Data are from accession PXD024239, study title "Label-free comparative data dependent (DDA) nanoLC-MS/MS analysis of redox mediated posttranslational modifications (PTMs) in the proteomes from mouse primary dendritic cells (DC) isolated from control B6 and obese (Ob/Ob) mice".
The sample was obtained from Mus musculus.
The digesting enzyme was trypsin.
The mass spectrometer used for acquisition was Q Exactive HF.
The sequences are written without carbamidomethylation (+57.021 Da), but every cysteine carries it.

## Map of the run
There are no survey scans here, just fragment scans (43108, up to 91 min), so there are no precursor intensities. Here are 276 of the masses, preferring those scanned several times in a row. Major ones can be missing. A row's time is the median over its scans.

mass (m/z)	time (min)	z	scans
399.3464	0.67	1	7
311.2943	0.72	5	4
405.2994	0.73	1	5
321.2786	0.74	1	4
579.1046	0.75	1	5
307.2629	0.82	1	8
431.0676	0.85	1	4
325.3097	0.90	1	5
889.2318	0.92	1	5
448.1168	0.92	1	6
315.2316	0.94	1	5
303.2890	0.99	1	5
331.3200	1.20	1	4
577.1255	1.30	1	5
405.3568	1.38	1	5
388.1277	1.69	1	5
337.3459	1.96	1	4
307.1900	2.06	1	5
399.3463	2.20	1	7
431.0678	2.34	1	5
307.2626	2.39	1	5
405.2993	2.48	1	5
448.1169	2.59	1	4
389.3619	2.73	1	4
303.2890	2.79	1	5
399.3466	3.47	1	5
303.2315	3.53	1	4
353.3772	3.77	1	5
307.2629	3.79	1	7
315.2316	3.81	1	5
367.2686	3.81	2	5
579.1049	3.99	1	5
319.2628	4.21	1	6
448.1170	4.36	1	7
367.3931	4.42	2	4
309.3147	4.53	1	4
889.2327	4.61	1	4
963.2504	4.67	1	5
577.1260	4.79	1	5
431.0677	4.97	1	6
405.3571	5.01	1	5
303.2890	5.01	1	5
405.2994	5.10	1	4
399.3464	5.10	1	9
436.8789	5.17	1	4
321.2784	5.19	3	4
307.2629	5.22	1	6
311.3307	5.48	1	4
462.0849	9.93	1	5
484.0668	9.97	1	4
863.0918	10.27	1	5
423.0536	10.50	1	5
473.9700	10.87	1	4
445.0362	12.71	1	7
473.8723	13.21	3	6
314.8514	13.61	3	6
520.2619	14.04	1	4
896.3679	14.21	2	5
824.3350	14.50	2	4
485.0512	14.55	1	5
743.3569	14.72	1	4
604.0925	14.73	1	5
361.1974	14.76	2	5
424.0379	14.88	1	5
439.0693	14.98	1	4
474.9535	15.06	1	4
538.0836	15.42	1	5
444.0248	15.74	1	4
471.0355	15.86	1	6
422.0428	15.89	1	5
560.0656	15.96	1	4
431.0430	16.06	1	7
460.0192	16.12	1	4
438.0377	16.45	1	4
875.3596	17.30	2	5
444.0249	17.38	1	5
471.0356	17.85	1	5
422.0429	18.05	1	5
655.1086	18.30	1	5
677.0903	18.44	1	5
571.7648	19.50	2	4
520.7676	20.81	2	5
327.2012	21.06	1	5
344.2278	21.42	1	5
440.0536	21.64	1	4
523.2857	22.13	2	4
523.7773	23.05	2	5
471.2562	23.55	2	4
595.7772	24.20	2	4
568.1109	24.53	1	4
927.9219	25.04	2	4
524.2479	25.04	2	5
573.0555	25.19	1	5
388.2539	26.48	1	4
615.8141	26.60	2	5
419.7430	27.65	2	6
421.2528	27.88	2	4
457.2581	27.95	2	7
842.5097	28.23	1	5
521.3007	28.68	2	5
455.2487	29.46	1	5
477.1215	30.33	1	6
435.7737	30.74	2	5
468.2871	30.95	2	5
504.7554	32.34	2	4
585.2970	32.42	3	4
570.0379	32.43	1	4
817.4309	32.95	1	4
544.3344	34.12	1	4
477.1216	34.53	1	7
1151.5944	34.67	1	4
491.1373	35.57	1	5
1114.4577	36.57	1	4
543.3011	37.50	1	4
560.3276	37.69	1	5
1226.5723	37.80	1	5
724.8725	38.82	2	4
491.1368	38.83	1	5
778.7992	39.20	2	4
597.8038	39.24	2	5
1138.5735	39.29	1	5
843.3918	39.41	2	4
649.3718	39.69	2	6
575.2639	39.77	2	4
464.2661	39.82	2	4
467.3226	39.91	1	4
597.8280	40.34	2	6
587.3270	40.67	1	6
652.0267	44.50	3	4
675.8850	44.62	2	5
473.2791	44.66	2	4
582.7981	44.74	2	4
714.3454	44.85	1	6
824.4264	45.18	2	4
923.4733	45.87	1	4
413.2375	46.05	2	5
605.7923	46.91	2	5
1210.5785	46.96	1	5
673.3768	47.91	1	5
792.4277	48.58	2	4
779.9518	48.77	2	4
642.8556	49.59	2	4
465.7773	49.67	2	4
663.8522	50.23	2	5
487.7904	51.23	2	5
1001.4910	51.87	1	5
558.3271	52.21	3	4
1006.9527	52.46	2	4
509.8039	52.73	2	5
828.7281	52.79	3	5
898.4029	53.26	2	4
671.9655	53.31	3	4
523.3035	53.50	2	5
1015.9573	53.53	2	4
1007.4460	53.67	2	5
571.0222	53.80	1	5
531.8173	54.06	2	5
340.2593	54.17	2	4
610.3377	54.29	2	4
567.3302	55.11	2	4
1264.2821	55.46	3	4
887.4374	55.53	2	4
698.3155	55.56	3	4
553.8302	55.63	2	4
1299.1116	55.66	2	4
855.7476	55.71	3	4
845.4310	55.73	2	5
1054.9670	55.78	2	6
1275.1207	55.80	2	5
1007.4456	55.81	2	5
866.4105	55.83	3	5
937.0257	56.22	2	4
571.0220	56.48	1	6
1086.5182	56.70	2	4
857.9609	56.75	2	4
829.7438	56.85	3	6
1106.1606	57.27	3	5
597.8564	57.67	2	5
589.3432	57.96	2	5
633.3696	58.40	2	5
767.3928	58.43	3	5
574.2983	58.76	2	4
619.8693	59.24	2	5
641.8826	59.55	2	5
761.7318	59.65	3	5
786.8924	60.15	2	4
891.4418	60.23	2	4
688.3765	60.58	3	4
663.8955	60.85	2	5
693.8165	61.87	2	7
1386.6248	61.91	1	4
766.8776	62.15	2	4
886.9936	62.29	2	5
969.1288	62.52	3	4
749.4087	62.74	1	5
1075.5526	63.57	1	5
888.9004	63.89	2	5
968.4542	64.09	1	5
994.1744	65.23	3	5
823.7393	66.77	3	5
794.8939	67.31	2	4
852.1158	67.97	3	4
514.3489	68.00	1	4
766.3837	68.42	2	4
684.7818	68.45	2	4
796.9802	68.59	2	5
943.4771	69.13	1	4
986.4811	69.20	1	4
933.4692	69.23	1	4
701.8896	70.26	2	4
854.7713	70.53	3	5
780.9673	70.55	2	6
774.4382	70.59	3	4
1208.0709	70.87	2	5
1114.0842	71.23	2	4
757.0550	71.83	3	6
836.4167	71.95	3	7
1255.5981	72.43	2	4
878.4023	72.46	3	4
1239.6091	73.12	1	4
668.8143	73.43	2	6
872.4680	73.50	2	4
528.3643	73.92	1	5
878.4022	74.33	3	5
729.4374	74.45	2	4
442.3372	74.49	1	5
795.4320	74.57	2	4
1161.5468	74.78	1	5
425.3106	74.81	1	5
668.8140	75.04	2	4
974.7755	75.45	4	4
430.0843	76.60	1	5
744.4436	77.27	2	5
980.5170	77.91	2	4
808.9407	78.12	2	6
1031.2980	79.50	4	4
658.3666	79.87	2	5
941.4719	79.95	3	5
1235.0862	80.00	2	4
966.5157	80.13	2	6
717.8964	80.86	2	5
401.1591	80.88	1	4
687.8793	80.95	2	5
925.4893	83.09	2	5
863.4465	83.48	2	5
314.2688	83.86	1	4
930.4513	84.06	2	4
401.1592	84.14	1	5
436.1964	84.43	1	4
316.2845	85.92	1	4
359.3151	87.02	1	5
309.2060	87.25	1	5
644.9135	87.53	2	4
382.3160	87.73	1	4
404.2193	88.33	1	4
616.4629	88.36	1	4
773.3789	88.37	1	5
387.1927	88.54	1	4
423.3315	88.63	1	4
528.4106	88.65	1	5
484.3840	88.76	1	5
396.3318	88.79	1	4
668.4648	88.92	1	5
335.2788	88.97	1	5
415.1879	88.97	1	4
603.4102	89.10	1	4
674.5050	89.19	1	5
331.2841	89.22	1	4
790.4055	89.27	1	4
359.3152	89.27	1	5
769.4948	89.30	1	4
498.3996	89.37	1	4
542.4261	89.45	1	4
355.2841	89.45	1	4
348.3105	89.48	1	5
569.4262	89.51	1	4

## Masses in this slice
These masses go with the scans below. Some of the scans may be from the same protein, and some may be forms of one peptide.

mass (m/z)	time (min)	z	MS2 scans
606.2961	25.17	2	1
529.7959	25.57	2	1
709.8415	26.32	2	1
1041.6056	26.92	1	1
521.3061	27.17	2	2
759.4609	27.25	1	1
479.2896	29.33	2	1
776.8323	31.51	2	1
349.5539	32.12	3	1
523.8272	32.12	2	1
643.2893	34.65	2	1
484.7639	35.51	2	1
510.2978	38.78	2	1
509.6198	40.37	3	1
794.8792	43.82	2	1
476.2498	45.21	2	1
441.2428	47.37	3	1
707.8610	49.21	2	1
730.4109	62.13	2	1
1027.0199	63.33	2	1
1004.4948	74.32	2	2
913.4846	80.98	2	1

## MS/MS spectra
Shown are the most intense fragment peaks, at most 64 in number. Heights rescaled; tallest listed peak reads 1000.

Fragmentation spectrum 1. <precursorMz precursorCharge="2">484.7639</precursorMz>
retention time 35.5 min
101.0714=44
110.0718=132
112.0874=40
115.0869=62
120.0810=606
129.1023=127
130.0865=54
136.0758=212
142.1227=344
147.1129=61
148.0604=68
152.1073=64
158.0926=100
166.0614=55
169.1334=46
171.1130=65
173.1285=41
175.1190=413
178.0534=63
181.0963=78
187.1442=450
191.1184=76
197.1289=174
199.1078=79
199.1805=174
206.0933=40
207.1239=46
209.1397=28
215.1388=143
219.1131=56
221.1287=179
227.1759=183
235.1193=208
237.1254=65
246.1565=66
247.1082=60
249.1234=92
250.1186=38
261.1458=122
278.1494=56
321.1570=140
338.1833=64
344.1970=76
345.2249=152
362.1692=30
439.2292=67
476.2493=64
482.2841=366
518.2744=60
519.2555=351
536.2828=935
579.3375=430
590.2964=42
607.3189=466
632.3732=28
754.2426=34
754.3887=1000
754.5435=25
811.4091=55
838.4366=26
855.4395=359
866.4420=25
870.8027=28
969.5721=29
Matched peaks: y1 +R 175.12; y2 +Y 338.18; y3 +T 439.23; y4 +P 536.28; y5 +A 607.32; y6 +F 754.39; y7 +T 855.44; b2 +IT 215.14; y1-NH3 158.09; y2-NH3 321.16; y4-H2O 518.27; y4-NH3 519.26; y5-NH3 590.30; b2-H2O 197.13; b3-H2O 344.20; a2 187.14; parent-NH3^2+ 476.25; int PT-CO 171.11; int PT-H2O 181.10; int FA-CO 191.12; int PT 199.11; int FA 219.11; int TF-CO 221.13; int TF 249.12; int PTY 362.17; imm(R-NH3) 112.09; imm(F) 120.08; imm(Y) 136.08
First choice: ITFAPTYR, 99%
From: Phosphatidylinositol 3,4,5-trisphosphate 5-phosphatase 1 (Inpp5d, Q9ES52)

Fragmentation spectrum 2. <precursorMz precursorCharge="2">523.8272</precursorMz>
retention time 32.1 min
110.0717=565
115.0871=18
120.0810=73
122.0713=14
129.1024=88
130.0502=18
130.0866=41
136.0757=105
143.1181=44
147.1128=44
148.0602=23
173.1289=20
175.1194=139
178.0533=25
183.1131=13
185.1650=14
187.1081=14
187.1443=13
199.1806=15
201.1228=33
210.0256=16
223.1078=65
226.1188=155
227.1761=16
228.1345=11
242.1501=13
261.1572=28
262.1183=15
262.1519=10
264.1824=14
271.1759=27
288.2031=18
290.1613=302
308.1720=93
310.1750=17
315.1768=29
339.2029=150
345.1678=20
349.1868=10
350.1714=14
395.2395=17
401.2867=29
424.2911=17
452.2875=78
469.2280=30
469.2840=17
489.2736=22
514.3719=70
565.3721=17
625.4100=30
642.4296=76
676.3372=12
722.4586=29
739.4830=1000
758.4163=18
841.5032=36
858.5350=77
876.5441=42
Matched peaks: y1 +R 175.12; y2 +I 288.20; y3 +I 401.29; y4 +I 514.37; y5 +Q 642.43; y6 +P 739.48; y7 +H 876.54; b3 +GLH 308.17; y2-NH3 271.18; y5-NH3 625.41; y6-NH3 722.46; b3-H2O 290.16; b6-NH3^2+ 315.18; a2 143.12; int II-CO 199.18; int PQ 226.12; int II 227.18; int QI 242.15; int PQI 339.20; int PQII 452.29; int PQIII 565.37; imm(H) 110.07
First choice: GLHPQIIIR, 99%
From: T-complex protein 1 subunit eta (Cct7, P80313)

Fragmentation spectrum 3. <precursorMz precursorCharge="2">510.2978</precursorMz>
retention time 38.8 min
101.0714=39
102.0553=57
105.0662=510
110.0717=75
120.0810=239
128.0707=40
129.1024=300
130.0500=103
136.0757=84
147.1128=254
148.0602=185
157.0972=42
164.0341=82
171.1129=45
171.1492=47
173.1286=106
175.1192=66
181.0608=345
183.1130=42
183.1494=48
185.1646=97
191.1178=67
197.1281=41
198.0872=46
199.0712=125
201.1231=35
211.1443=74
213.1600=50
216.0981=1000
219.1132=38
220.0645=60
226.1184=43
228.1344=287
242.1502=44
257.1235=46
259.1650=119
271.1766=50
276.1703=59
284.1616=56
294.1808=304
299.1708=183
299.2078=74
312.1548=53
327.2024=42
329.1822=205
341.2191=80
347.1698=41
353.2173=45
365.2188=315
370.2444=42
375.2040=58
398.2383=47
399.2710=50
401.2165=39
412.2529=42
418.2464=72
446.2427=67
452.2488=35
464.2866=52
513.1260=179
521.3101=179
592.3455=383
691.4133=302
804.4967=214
Matched peaks: y1 +K 147.11; y2 +F 294.18; y3 +A 365.22; y4 +V 464.29; y5 +G 521.31; y6 +A 592.35; y7 +V 691.41; y8 +L 804.50; b2 +SQ 216.10; b3 +L 329.18; y1-H2O 129.10; y2-H2O 276.17; b2-H2O 198.09; b2-NH3 199.07; b3-NH3 312.15; int GV 157.10; int VA 171.11; int LV-CO 185.16; int AF-CO 191.12; int LV 213.16; int AF 219.11; int VAG 228.13; int QL 242.15; int AGVA 299.17; int VAGV 327.20; int QLV 341.22; int GVAF 375.20; int QLVA 412.25; imm(Q) 101.07; imm(F) 120.08
First choice: SQLVAGVAFK, 99%
From: T-complex protein 1 subunit eta (Cct7, P80313)

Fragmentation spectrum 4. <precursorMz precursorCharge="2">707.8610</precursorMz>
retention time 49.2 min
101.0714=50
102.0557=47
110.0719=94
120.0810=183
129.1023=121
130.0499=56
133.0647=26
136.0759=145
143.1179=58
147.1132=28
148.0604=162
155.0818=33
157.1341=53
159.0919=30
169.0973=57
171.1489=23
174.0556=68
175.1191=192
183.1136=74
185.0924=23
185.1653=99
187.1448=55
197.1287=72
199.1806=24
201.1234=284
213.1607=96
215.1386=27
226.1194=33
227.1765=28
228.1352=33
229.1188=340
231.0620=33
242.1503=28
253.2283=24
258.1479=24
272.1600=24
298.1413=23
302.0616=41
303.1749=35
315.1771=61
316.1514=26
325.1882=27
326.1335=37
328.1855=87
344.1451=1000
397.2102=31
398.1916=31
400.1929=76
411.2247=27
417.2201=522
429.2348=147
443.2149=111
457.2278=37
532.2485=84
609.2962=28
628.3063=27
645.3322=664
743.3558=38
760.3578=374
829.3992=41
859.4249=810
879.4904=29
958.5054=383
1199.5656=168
Matched peaks: y1 +R 175.12; y2 +Q 303.17; y3 +N 417.22; y4 +D 532.25; y5 +L 645.33; y6 +D 760.36; y7 +V 859.42; y8 +V 958.51; b2 +LD 229.12; b3 +D 344.15; b4 +L 457.23; y3-NH3 400.19; y5-NH3 628.31; b3-H2O 326.13; a2 201.12; a3 316.15; a4 429.23; int LV-CO 185.17; int LV 213.16; int DD 231.06; int DLV 328.19; int DDLV 443.21; imm(Q) 101.07
First choice: LDDLVVDLDNQR, 99%
From: Myosin-11 (Myh11, O08638)

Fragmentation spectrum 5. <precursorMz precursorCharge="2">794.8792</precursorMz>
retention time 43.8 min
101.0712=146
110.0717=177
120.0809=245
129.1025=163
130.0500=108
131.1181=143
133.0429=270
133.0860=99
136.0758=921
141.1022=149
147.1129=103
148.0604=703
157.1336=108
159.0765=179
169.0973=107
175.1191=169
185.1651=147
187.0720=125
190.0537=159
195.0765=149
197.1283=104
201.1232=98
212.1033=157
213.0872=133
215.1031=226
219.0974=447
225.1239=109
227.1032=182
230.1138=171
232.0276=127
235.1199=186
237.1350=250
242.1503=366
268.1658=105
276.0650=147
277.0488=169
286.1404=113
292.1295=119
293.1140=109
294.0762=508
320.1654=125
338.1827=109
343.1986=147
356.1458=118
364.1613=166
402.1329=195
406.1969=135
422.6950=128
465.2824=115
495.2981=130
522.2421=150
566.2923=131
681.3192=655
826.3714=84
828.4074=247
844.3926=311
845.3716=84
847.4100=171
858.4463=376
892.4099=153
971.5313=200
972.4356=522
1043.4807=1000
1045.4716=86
Matched peaks: y1 +E 148.06; y2 +A 219.10; b2 +VH 237.14; b3 +T 338.18; b5 +VE 566.29; b6 +D 681.32; b7^2+ +Y 422.70; b8 +Q 972.44; b9 +A 1043.48; b9^2+ 522.24; y1-H2O 130.05; b7-H2O 826.37; int DA-CO 159.08; int DA 187.07; int TV 201.12; int VD 215.10; int VDA 286.14; int YQ 292.13; imm(Q) 101.07; imm(H) 110.07; imm(Y) 136.08
First choice: VHTVEDYQAIVDAE, 99%
From: T-complex protein 1 subunit eta (Cct7, P80313)

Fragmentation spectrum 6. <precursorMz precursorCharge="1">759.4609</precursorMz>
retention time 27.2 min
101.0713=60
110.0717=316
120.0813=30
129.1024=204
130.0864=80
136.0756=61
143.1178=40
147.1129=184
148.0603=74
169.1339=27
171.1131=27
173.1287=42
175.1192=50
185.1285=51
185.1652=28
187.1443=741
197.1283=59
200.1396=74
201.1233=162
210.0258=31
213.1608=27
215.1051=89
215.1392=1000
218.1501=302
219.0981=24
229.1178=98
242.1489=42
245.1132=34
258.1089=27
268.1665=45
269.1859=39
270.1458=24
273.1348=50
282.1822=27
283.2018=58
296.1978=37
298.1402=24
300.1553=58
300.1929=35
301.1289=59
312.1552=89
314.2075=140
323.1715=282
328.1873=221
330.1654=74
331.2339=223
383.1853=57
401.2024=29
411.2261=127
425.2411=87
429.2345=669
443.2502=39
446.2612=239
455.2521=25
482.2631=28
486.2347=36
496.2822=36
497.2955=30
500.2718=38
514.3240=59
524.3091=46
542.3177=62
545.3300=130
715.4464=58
Matched peaks: y1 +K 147.11; y2 +A 218.15; y3 +I 331.23; y4 +D 446.26; y5 +V 545.33; b2 +TL 215.14; b3 +V 314.21; b4 +D 429.23; b5 +I 542.32; y1-H2O 129.10; y2-H2O 200.14; b4-H2O 411.23; b5-H2O 524.31; a2 187.14; a5 514.32; int IA 185.13; int LV-CO 185.17; int DI-CO 201.12; int LV 213.16; int DI 229.12; int DIA 300.16; int LVD 328.19
First choice: TLVDIAK, 98%
From: T-complex protein 1 subunit eta (Cct7, P80313) (or a close relative)

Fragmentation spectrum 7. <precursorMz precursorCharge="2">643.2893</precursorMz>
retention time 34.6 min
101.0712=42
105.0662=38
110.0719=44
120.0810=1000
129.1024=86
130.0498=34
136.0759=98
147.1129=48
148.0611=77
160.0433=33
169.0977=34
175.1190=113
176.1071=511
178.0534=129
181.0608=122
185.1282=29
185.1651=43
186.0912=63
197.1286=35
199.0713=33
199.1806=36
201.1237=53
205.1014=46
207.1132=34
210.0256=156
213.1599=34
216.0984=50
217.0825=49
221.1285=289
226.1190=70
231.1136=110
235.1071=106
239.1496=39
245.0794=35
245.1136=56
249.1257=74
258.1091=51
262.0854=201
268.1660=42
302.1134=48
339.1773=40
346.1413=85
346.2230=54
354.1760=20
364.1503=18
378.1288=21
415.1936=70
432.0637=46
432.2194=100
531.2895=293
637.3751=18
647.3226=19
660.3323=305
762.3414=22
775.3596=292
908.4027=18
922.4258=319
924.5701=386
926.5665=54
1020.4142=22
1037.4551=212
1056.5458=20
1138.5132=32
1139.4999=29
Matched peaks: y1 +E 148.06; y3 +RQ 432.22; y4 +V 531.29; y5 +E 660.33; y6 +D 775.36; y7 +F 922.43; y8 +D 1037.46; b2 +FT 249.13; b3 +D 364.15; b9 1138.51; y1-H2O 130.05; y2-H2O 258.11; y3-NH3 415.19; b2-H2O 231.11; b3-H2O 346.14; a2 221.13; int TD-H2O 199.07; int TD 217.08; int DE 245.08; int DFD 378.13; imm(Q) 101.07; imm(F) 120.08
First choice: FTDFDEVRQE, 99%
From: Dynamin-2 (Dnm2, P39054)

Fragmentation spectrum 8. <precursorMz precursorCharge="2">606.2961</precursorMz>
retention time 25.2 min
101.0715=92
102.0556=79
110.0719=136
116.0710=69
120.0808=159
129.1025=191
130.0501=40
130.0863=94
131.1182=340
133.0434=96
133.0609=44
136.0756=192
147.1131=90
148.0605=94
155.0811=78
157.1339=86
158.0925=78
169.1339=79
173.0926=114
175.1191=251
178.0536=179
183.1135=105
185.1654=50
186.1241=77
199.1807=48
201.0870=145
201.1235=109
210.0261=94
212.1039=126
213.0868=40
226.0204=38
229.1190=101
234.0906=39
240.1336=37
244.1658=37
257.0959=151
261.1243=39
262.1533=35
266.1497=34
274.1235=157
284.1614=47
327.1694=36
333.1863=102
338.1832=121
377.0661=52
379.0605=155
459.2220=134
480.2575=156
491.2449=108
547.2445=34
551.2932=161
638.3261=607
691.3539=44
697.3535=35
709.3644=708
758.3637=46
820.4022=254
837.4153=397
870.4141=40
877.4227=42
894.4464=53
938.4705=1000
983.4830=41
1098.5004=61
Matched peaks: y1 +R 175.12; y2 +S 262.15; y3 +A 333.19; y4 +F 480.26; y5 +A 551.29; y6 +S 638.33; y7 +A 709.36; y8 +Q 837.42; y9 +T 938.47; y10 +C 1098.50; b2 +IC 274.12; y1-NH3 158.09; y7-H2O 691.35; y8-NH3 820.40; imm(Q) 101.07; imm(F) 120.08; imm(C(cam)) 133.04
First choice: ICTQASAFASR, 99%
From: Actin-binding protein WASF2 (Wasf2, Q8BH43)

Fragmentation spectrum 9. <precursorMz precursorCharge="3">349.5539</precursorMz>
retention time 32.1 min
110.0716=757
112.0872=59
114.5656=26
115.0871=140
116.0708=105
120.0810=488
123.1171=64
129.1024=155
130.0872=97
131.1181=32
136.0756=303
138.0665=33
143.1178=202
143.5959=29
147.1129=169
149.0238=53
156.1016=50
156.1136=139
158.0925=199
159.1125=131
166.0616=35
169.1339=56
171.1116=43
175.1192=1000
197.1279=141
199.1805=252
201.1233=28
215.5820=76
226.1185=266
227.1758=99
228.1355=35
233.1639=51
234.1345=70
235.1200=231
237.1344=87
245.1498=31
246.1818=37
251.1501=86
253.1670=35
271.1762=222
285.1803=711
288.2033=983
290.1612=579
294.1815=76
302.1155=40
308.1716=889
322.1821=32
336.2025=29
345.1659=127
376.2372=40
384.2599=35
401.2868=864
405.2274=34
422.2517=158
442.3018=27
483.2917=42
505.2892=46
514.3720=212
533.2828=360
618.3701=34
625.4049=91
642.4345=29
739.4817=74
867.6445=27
The same neutral mass as scan 2, at another charge and at about the same time. Recurring here: that scan's b3, y1, y2, y3, y4, y5 and y6.
Matched peaks: y1 +R 175.12; y2 +I 288.20; y3 +I 401.29; y4 +I 514.37; y5 +Q 642.43; y6 +P 739.48; b2 +GL 171.11; b3 +H 308.17; b4 +P 405.23; b5 +Q 533.28; y1-NH3 158.09; y2-NH3 271.18; y3-NH3 384.26; y5-NH3 625.40; b3-H2O 290.16; a2 143.12; a5 505.29; int II-CO 199.18; int PQ 226.12; int II 227.18; int HP 235.12; int LH 251.15; imm(H) 110.07; imm(R-NH3) 112.09
First choice: GLHPQIIIR, 99%
From: T-complex protein 1 subunit eta (Cct7, P80313)

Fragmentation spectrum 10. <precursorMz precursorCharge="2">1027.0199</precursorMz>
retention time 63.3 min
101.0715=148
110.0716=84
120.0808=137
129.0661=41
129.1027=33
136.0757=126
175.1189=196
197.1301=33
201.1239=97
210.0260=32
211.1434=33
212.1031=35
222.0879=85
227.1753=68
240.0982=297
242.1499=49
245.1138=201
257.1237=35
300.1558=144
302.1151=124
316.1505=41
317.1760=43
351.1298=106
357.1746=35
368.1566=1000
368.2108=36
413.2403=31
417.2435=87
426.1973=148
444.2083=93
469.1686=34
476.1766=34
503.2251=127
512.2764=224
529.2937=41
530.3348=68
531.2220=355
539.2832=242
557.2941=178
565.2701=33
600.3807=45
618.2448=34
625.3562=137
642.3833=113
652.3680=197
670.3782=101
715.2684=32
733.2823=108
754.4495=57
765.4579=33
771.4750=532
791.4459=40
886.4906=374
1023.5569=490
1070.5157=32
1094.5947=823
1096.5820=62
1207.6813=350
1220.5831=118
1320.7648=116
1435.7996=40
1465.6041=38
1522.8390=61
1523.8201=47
Matched peaks: y1 +R 175.12; y3 +LE 417.24; y4 +L 530.33; y6 +QL 771.48; y7 +D 886.49; y8 +H 1023.56; y8^2+ 512.28; y9 +A 1094.59; y10 +L 1207.68; y11 +L 1320.76; y12 +D 1435.80; y13 +S 1522.84; b2 +(pyro)-QQ 240.10; b3 +Q 368.16; b4 +Y 531.22; b5 +S 618.24; b6 +D 733.28; y6-NH3 754.45; y9-NH3^2+ 539.28; y11-NH3^2+ 652.37; b2-H2O 222.09; b3-NH3 351.13; b6-H2O 715.27; a2 212.10; a4 503.23; int LL 227.18; int QL 242.15; int QQ 257.12; int SDL 316.15; int DQL 357.17; int DLLA 413.24; imm(Q) 101.07; imm(H) 110.07; imm(Y) 136.08
First choice: (pyro)-QQQYSDLLAHDQLLLER, 99%
From: Phosphatidylinositol 3,4,5-trisphosphate 5-phosphatase 1 (Inpp5d, Q9ES52)

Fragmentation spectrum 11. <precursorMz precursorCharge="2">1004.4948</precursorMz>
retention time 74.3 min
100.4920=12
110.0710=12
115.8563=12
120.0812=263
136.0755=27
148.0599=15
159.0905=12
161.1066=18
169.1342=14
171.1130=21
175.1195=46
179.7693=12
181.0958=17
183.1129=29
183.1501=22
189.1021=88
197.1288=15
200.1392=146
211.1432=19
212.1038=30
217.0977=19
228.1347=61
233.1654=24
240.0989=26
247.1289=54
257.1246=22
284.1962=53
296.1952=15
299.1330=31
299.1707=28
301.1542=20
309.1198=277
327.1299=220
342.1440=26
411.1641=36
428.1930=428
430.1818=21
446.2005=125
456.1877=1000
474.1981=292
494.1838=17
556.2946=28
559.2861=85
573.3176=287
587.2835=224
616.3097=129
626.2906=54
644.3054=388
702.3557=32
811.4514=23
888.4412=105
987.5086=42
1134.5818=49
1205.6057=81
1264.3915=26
Matched peaks: y1 +R 175.12; y5 573.32; y6 +E 702.36; y7 +W 888.44; y8 +V 987.51; y9 +F 1134.58; y10 +A 1205.61; b2 +NI 228.13; b3 +A 299.17; y5-NH3 556.29; y9-NH3^2+ 559.29; a2 200.14; imm(F) 120.08; imm(W) 159.09
First choice: NIADNFQAFVWEPAMVR, 99%
From: T-complex protein 1 subunit eta (Cct7, P80313)

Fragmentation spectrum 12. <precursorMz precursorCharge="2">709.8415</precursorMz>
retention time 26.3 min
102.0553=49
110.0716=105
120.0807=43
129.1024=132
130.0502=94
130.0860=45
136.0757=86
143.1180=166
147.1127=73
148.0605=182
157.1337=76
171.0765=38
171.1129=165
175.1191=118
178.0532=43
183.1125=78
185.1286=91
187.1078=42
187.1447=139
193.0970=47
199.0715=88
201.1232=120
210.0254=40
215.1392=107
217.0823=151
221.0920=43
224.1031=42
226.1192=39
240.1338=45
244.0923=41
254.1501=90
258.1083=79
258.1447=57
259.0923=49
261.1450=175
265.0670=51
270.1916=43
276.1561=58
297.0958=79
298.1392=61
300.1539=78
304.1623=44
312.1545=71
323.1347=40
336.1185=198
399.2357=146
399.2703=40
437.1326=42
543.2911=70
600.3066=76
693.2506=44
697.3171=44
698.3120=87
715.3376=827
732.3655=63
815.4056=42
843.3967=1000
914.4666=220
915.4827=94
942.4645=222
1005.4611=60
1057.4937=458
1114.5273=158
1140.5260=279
Matched peaks: y1 +E 148.06; y2 +L 261.15; b2 +RI 270.19; b3 +E 399.24; b5 +GS 543.29; b6 +G 600.31; b7 +D 715.34; b8 +Q 843.40; b9 +V 942.46; b10 +D 1057.49; y1-H2O 130.05; b7-NH3 698.31; b11-H2O 1140.53; a8 815.41; a9 914.47; int TL-CO 187.14; int DT-H2O 199.07; int TL 215.14; int DT 217.08; int DQ 244.09; int IEG 300.15; imm(E) 102.06
First choice: RIEGSGDQVDTLE, 99%
From: Dynamin-2 (Dnm2, P39054) (or a close relative)

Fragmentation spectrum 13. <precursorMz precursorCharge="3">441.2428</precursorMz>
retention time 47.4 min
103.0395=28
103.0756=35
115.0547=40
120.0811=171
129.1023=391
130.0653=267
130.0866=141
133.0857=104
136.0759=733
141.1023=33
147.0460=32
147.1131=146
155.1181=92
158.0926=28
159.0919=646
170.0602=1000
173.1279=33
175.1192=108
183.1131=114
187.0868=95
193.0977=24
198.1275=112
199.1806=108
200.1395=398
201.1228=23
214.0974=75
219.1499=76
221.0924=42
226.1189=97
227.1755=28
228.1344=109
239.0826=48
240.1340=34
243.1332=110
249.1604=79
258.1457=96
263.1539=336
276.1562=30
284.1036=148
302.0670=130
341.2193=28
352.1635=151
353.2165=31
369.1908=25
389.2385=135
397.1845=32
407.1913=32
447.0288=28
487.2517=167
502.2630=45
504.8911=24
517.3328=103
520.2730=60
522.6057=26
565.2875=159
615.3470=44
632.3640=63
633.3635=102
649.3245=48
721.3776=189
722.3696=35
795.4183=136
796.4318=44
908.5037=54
Matched peaks: y1 +K 147.11; y2 +E 276.16; y3 +L 389.24; y4 +K 517.33; y5 +D 632.36; y6 +Y 795.42; y7 +L 908.50; y1-H2O 129.10; y1-NH3 130.09; y2-H2O 258.15; y5-NH3 615.35; b2-NH3 284.10; b3-NH3 397.18; int NIL 341.22; int YDK 407.19; int LYDK 520.27; imm(Y) 136.08; imm(W) 159.09
First choice: WNILYDKLEK, 99%
From: T-complex protein 1 subunit eta (Cct7, P80313)

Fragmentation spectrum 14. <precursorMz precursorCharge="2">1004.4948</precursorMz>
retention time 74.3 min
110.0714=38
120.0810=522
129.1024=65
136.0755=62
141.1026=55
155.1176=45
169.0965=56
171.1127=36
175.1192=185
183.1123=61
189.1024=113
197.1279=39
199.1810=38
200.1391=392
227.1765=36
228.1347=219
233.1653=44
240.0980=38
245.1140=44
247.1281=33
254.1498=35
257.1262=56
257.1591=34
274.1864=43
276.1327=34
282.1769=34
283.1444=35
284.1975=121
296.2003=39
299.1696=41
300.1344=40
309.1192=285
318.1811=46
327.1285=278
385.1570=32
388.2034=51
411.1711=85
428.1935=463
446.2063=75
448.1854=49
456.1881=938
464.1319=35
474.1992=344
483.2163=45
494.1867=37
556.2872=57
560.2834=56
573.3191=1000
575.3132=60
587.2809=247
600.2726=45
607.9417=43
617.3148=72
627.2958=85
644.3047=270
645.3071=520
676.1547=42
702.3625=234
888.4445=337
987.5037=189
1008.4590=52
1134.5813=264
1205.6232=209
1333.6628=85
The same precursor as scan 11 and at about the same time. The peaks in common include that scan's b3, y1, y5, y6, y7, y8, y9 and y10.
Matched peaks: y1 +R 175.12; y2 +V 274.19; y5 +PAM 573.32; y6 +E 702.36; y7 +W 888.44; y8 +V 987.50; y9 +F 1134.58; y10 +A 1205.62; y11 +Q 1333.66; b2 +NI 228.13; b3 +A 299.17; y2-NH3 257.16; y3-NH3 388.20; y5-NH3 556.29; a2 200.14; int PA-CO 141.10; int PA 169.10; int FQ 276.13; int AFV 318.18; int ADNF 448.19; imm(F) 120.08
First choice: NIADNFQAFVWEPAMVR, 99%
From: T-complex protein 1 subunit eta (Cct7, P80313)

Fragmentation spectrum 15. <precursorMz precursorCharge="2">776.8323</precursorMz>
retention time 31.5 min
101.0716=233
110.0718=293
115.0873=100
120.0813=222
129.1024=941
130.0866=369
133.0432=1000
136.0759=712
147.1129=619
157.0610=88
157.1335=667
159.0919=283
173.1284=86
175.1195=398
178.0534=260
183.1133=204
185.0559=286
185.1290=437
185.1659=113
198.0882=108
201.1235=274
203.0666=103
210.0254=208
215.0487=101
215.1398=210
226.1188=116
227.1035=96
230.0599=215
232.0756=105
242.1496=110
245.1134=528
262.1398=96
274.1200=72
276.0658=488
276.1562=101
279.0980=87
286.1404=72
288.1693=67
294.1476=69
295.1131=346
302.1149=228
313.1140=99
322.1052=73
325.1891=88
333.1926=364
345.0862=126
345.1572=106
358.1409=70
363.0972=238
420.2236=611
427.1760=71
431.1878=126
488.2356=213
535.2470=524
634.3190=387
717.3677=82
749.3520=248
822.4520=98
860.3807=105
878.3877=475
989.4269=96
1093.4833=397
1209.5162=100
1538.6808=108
Matched peaks: y1 +K 147.11; y2 +W 333.19; y3 +S 420.22; y4 +D 535.25; y5 +V 634.32; y6 +D 749.35; y7 +E 878.39; y9 +SQ 1093.48; b2 +LA 185.13; b3 +C 345.16; y1-H2O 129.10; y1-NH3 130.09; y7-H2O 860.38; y7-NH3^2+ 431.19; y8-NH3 989.43; a2 157.13; int CDS-H2O 345.09; int CDS 363.10; imm(Q) 101.07; imm(C(cam)) 133.04; imm(W) 159.09
First choice: LACDSQEDVDSWK, 99%
From: Dynamin-2 (Dnm2, P39054) (or a close relative)

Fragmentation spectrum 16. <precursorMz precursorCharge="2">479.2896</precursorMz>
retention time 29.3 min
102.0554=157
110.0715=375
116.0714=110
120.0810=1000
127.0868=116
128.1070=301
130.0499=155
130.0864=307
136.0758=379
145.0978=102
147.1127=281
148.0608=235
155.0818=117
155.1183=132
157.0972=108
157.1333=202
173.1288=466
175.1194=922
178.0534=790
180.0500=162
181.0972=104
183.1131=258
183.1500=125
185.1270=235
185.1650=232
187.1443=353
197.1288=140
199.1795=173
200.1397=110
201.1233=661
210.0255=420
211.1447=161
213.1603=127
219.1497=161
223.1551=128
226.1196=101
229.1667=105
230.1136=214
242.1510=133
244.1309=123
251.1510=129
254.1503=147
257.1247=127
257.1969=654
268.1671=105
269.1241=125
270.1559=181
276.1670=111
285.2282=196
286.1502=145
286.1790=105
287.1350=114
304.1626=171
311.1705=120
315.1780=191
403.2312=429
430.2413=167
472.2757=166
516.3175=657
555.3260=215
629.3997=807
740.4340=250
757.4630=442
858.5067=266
Matched peaks: y1 +R 175.12; y2 +E 304.16; y3 +V 403.23; y4 +L 516.32; y5 +L 629.40; y6 +Q 757.46; y7 +T 858.51; b2 +VT 201.12; y2-H2O 286.15; y2-NH3 287.14; y6-NH3 740.43; b2-H2O 183.11; b3-H2O 311.17; a2 173.13; imm(E) 102.06
First choice: VTQLLVER, 99%
From: AP-3 complex subunit delta-1 (Ap3d1, O54774)

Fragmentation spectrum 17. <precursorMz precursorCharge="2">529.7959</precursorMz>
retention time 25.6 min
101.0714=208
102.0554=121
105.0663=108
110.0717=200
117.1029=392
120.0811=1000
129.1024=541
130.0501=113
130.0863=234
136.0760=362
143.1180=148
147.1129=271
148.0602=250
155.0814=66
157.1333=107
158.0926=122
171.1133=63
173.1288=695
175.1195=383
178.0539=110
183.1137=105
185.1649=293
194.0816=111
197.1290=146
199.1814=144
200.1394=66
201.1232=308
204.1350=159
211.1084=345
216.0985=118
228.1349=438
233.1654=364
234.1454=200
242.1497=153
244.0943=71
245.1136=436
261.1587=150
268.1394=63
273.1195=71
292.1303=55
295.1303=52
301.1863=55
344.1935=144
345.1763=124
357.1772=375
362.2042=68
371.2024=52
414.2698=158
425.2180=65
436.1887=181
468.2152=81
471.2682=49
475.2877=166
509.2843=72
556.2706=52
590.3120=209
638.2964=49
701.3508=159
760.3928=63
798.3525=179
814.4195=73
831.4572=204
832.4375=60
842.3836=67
Matched peaks: y1 +K 147.11; y2 +S 234.15; y3 +Q 362.20; y4 +L 475.29; y5 +D 590.31; y7 +LQ 831.46; b2 +VQ 228.13; y1-H2O 129.10; y1-NH3 130.09; y3-H2O 344.19; y3-NH3 345.18; y6-NH3 701.35; b2-NH3 211.11; a2 200.14; int LQD 357.18; imm(Q) 101.07
First choice: VQLQDLQSK, 99%
From: Myosin-11 (Myh11, O08638)

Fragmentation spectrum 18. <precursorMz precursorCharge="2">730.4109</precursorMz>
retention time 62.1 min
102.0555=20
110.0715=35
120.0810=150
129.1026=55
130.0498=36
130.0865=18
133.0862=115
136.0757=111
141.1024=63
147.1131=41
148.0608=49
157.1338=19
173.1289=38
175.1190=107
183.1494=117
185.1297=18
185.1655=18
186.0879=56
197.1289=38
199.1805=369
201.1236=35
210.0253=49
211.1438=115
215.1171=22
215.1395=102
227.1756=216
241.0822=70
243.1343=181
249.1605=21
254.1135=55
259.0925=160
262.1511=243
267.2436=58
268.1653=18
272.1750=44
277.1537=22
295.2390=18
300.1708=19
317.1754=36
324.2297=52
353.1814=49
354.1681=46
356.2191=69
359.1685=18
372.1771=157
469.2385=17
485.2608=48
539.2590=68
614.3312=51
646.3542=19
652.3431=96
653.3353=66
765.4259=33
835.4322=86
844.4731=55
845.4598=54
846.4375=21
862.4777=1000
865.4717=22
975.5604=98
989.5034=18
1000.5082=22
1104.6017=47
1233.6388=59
Matched peaks: y1 +R 175.12; y2 +S 262.15; y4 +YN 539.26; y5 +L 652.34; y6 +I 765.43; y7 +P 862.48; y8 +L 975.56; y9 +E 1104.60; y10 +E 1233.64; b2 +LL 227.18; b3 +E 356.22; b4 +E 485.26; y3-NH3 359.17; y7-H2O 844.47; y7-NH3 845.46; a2 199.18; int LP-CO 183.15; int LP 211.14; int LE-CO 215.14; int EE-H2O 241.08; int LE 243.13; int LY-CO 249.16; int EE 259.09; int LY 277.15; int LPI 324.23; int LEE-H2O 354.17; int LEE 372.18; imm(E) 102.06; imm(Y) 136.08
First choice: LLEELPILYNSR, 99%
From: Bridging integrator 2 (Bin2, D3Z6Q9)

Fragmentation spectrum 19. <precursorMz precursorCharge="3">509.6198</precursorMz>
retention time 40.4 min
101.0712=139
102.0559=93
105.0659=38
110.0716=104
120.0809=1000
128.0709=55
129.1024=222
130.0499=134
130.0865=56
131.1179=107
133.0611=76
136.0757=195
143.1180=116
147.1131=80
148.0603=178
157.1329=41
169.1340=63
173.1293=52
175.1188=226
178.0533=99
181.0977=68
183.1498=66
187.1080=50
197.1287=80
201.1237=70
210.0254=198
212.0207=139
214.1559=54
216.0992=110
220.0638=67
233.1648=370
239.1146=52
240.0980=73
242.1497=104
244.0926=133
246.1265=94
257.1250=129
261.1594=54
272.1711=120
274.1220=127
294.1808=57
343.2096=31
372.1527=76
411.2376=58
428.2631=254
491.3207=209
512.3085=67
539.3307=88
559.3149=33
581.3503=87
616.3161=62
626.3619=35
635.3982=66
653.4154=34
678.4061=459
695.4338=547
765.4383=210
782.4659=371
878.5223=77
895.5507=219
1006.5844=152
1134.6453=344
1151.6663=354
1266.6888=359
Matched peaks: y1 +R 175.12; y2 +P 272.17; y6 695.43; y7 +S 782.47; y8 +L 895.55; y9^2+ +Q 512.31; y10 +Q 1151.67; y11 +D 1266.69; b2 +LF 261.16; y5-NH3 581.35; y6-NH3 678.41; y7-NH3 765.44; y8-NH3 878.52; y9-NH3 1006.58; y10-NH3 1134.65; a2 233.16; int LS-CO 173.13; int LS 201.12; int QL-CO 214.16; int DQ-CO 216.10; int QL 242.15; int DQ 244.09; int QQ 257.13; int DQQ 372.15; imm(Q) 101.07; imm(F) 120.08
First choice: LFDQQLSPGLRPR, 99%
From: Phosphatidylinositol 3,4,5-trisphosphate 5-phosphatase 1 (Inpp5d, Q9ES52)

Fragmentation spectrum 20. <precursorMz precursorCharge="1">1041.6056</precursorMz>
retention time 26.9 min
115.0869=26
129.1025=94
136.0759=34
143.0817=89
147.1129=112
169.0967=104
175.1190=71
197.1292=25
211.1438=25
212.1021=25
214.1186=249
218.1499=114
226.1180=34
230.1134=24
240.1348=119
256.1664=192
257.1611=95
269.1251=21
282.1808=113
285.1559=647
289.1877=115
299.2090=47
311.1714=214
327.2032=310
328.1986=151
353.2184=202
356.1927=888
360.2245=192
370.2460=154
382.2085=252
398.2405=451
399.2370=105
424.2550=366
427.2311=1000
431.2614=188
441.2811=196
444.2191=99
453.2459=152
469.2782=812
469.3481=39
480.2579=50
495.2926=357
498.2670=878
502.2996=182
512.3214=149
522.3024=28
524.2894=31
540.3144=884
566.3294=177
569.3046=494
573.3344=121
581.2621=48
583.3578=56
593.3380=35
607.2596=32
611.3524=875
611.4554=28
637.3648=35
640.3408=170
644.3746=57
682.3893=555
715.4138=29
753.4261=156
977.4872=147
Matched peaks: y1 +K 147.11; y2 +A 218.15; y3 +A 289.19; y4 +A 360.22; y5 +A 431.26; y6 +A 502.30; y7 +A 573.33; y8 +A 644.37; y9 +A 715.41; b2 +AA 143.08; b3 +I 256.17; b4 +A 327.20; b5 +A 398.24; b6 +A 469.28; b7 +A 540.31; b8 +A 611.35; b9 +A 682.39; b10 +A 753.43; y1-H2O 129.10; b7-H2O 522.30; b8-H2O 593.34; a2 115.09; a4 299.21; a5 370.25; a6 441.28; a7 512.32; a8 583.36; int AAA 214.12; int AAAA 285.16
First choice: AAIAAAAAAAAAK, 99%
From: Large ribosomal subunit protein eL14 (Rpl14, Q9CR57)

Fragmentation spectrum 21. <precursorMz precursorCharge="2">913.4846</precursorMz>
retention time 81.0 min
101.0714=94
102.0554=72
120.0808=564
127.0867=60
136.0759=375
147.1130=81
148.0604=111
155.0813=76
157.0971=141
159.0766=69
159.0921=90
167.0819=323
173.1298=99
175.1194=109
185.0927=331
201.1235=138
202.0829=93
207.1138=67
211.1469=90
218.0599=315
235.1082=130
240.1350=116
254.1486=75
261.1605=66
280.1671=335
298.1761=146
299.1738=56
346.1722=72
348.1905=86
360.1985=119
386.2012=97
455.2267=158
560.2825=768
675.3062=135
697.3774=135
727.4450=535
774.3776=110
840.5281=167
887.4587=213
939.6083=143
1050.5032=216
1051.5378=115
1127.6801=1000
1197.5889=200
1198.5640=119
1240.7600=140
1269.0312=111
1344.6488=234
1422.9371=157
Matched peaks: y1 +R 175.12; y3 +QG 360.20; y5 +AE 560.28; y6 +D 675.31; y7 +V 774.38; y8 +L 887.46; y10 +FY 1197.59; y11 +F 1344.65; int PSI-H2O 280.17; int PSI 298.18; int SIF 348.19; imm(Q) 101.07; imm(E) 102.06; imm(F) 120.08; imm(Y) 136.08
First choice: LAPSIFFYLVDAEQGR, 90%
From: ER membrane protein complex subunit 1 (Emc1, Q8C7X2)

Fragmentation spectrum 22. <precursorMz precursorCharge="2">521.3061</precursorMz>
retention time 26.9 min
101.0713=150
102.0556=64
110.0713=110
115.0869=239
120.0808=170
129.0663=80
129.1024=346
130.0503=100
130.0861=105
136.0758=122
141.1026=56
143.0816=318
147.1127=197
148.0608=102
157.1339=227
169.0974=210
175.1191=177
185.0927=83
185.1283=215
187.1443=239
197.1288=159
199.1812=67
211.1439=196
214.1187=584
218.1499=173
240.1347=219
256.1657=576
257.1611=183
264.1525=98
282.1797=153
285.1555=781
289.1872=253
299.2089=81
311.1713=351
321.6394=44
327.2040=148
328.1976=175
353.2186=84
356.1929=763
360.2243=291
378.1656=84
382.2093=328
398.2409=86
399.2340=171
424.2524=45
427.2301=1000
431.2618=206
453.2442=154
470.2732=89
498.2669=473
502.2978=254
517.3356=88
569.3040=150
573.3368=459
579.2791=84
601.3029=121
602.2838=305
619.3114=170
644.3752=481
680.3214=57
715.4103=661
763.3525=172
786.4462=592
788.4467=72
The same neutral mass as scan 20, at another charge and at about the same time. Shared peaks include scan 20's y2, y3, y4, y5, y6, y7, y8 and y9.
Matched peaks: y1 +K 147.11; y2 +A 218.15; y3 +A 289.19; y4 +A 360.22; y5 +A 431.26; y6 +A 502.30; y7 +A 573.34; y8 +A 644.38; y9 +A 715.41; y10 +A 786.45; b2 +AA 143.08; b3 +I 256.17; b4 +A 327.20; b5 +A 398.24; y1-H2O 129.10; y1-NH3 130.09; a2 115.09; a4 299.21; int AAA 214.12; int AAAA 285.16
First choice: AAIAAAAAAAAAK, 99%
From: Large ribosomal subunit protein eL14 (Rpl14, Q9CR57)

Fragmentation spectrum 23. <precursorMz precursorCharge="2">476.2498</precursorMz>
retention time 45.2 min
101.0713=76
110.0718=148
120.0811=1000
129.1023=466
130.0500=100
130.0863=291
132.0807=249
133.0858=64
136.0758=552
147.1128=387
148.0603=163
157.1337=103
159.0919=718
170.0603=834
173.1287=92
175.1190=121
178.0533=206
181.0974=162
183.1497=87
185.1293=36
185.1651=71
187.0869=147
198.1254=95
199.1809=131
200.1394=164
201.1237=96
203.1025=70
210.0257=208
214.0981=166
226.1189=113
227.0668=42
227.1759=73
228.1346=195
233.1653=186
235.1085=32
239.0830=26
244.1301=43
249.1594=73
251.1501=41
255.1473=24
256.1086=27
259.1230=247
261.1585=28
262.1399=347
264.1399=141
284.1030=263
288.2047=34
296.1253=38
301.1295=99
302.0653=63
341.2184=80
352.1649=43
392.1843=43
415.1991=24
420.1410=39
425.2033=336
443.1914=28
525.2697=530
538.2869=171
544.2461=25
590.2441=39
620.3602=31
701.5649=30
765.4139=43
Compared with scan 13, the neutral mass is about 370.22 Da lighter. The peaks in common include that scan's y1. Moved by the same mass: scan 13's y5 to 262.14 (y2 here), y6 to 425.20 (y3 here), y7 to 538.29 (y4 here).
Matched peaks: y1 +K 147.11; y2 +D 262.14; y3 +Y 425.20; y4 +L 538.29; y6 +NI 765.41; b2 +WN 301.13; y1-H2O 129.10; y1-NH3 130.09; y2-H2O 244.13; b2-NH3 284.10; int NIL 341.22; int LYD 392.18; imm(Y) 136.08; imm(W) 159.09
First choice: WNILYDK, 99%
From: T-complex protein 1 subunit eta (Cct7, P80313)

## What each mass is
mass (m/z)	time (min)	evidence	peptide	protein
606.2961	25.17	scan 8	ICTQASAFASR	Wasf2
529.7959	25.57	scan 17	VQLQDLQSK	Myh11
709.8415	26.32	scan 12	RIEGSGDQVDTLE	Dnm2 (or a close relative)
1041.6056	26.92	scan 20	AAIAAAAAAAAAK	Rpl14
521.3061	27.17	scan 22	AAIAAAAAAAAAK	Rpl14
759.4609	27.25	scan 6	TLVDIAK	Cct7 (or a close relative)
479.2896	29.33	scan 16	VTQLLVER	Ap3d1
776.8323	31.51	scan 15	LACDSQEDVDSWK	Dnm2 (or a close relative)
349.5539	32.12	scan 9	GLHPQIIIR	Cct7
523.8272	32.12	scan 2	GLHPQIIIR	Cct7
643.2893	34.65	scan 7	FTDFDEVRQE	Dnm2
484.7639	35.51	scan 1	ITFAPTYR	Inpp5d
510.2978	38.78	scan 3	SQLVAGVAFK	Cct7
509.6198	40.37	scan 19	LFDQQLSPGLRPR	Inpp5d
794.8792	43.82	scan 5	VHTVEDYQAIVDAE	Cct7
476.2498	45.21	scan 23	WNILYDK	Cct7
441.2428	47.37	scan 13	WNILYDKLEK	Cct7
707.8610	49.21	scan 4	LDDLVVDLDNQR	Myh11
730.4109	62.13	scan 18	LLEELPILYNSR	Bin2
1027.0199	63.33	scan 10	(pyro)-QQQYSDLLAHDQLLLER	Inpp5d
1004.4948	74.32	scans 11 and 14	NIADNFQAFVWEPAMVR	Cct7
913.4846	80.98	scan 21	LAPSIFFYLVDAEQGR	Emc1

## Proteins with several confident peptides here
- Scans 1, 10 and 19: 3 peptides of Phosphatidylinositol 3,4,5-trisphosphate 5-phosphatase 1 (Inpp5d, Q9ES52). These scans cover residues 240-252, 611-627 and 641-648 of its 1191 residues.
- Scans 2, 3, 5, 6, 9, 11, 13, 14 and 23: 7 peptides of T-complex protein 1 subunit eta (Cct7, P80313). These scans cover residues 78-84, 115-123, 208-217, 257-280 and 483-499 of its 544 residues. 1 of the peptides could also come from a close relative.
- Scans 4 and 17: 2 peptides of Myosin-11 (Myh11, O08638). These scans cover residues 1259-1267 and 1429-1440 of its 1972 residues.
- Scans 7, 12 and 15: 3 peptides of Dynamin-2 (Dnm2, P39054). These scans cover residues 91-100, 343-355 and 605-617 of its 870 residues. 2 of the peptides could also come from a close relative.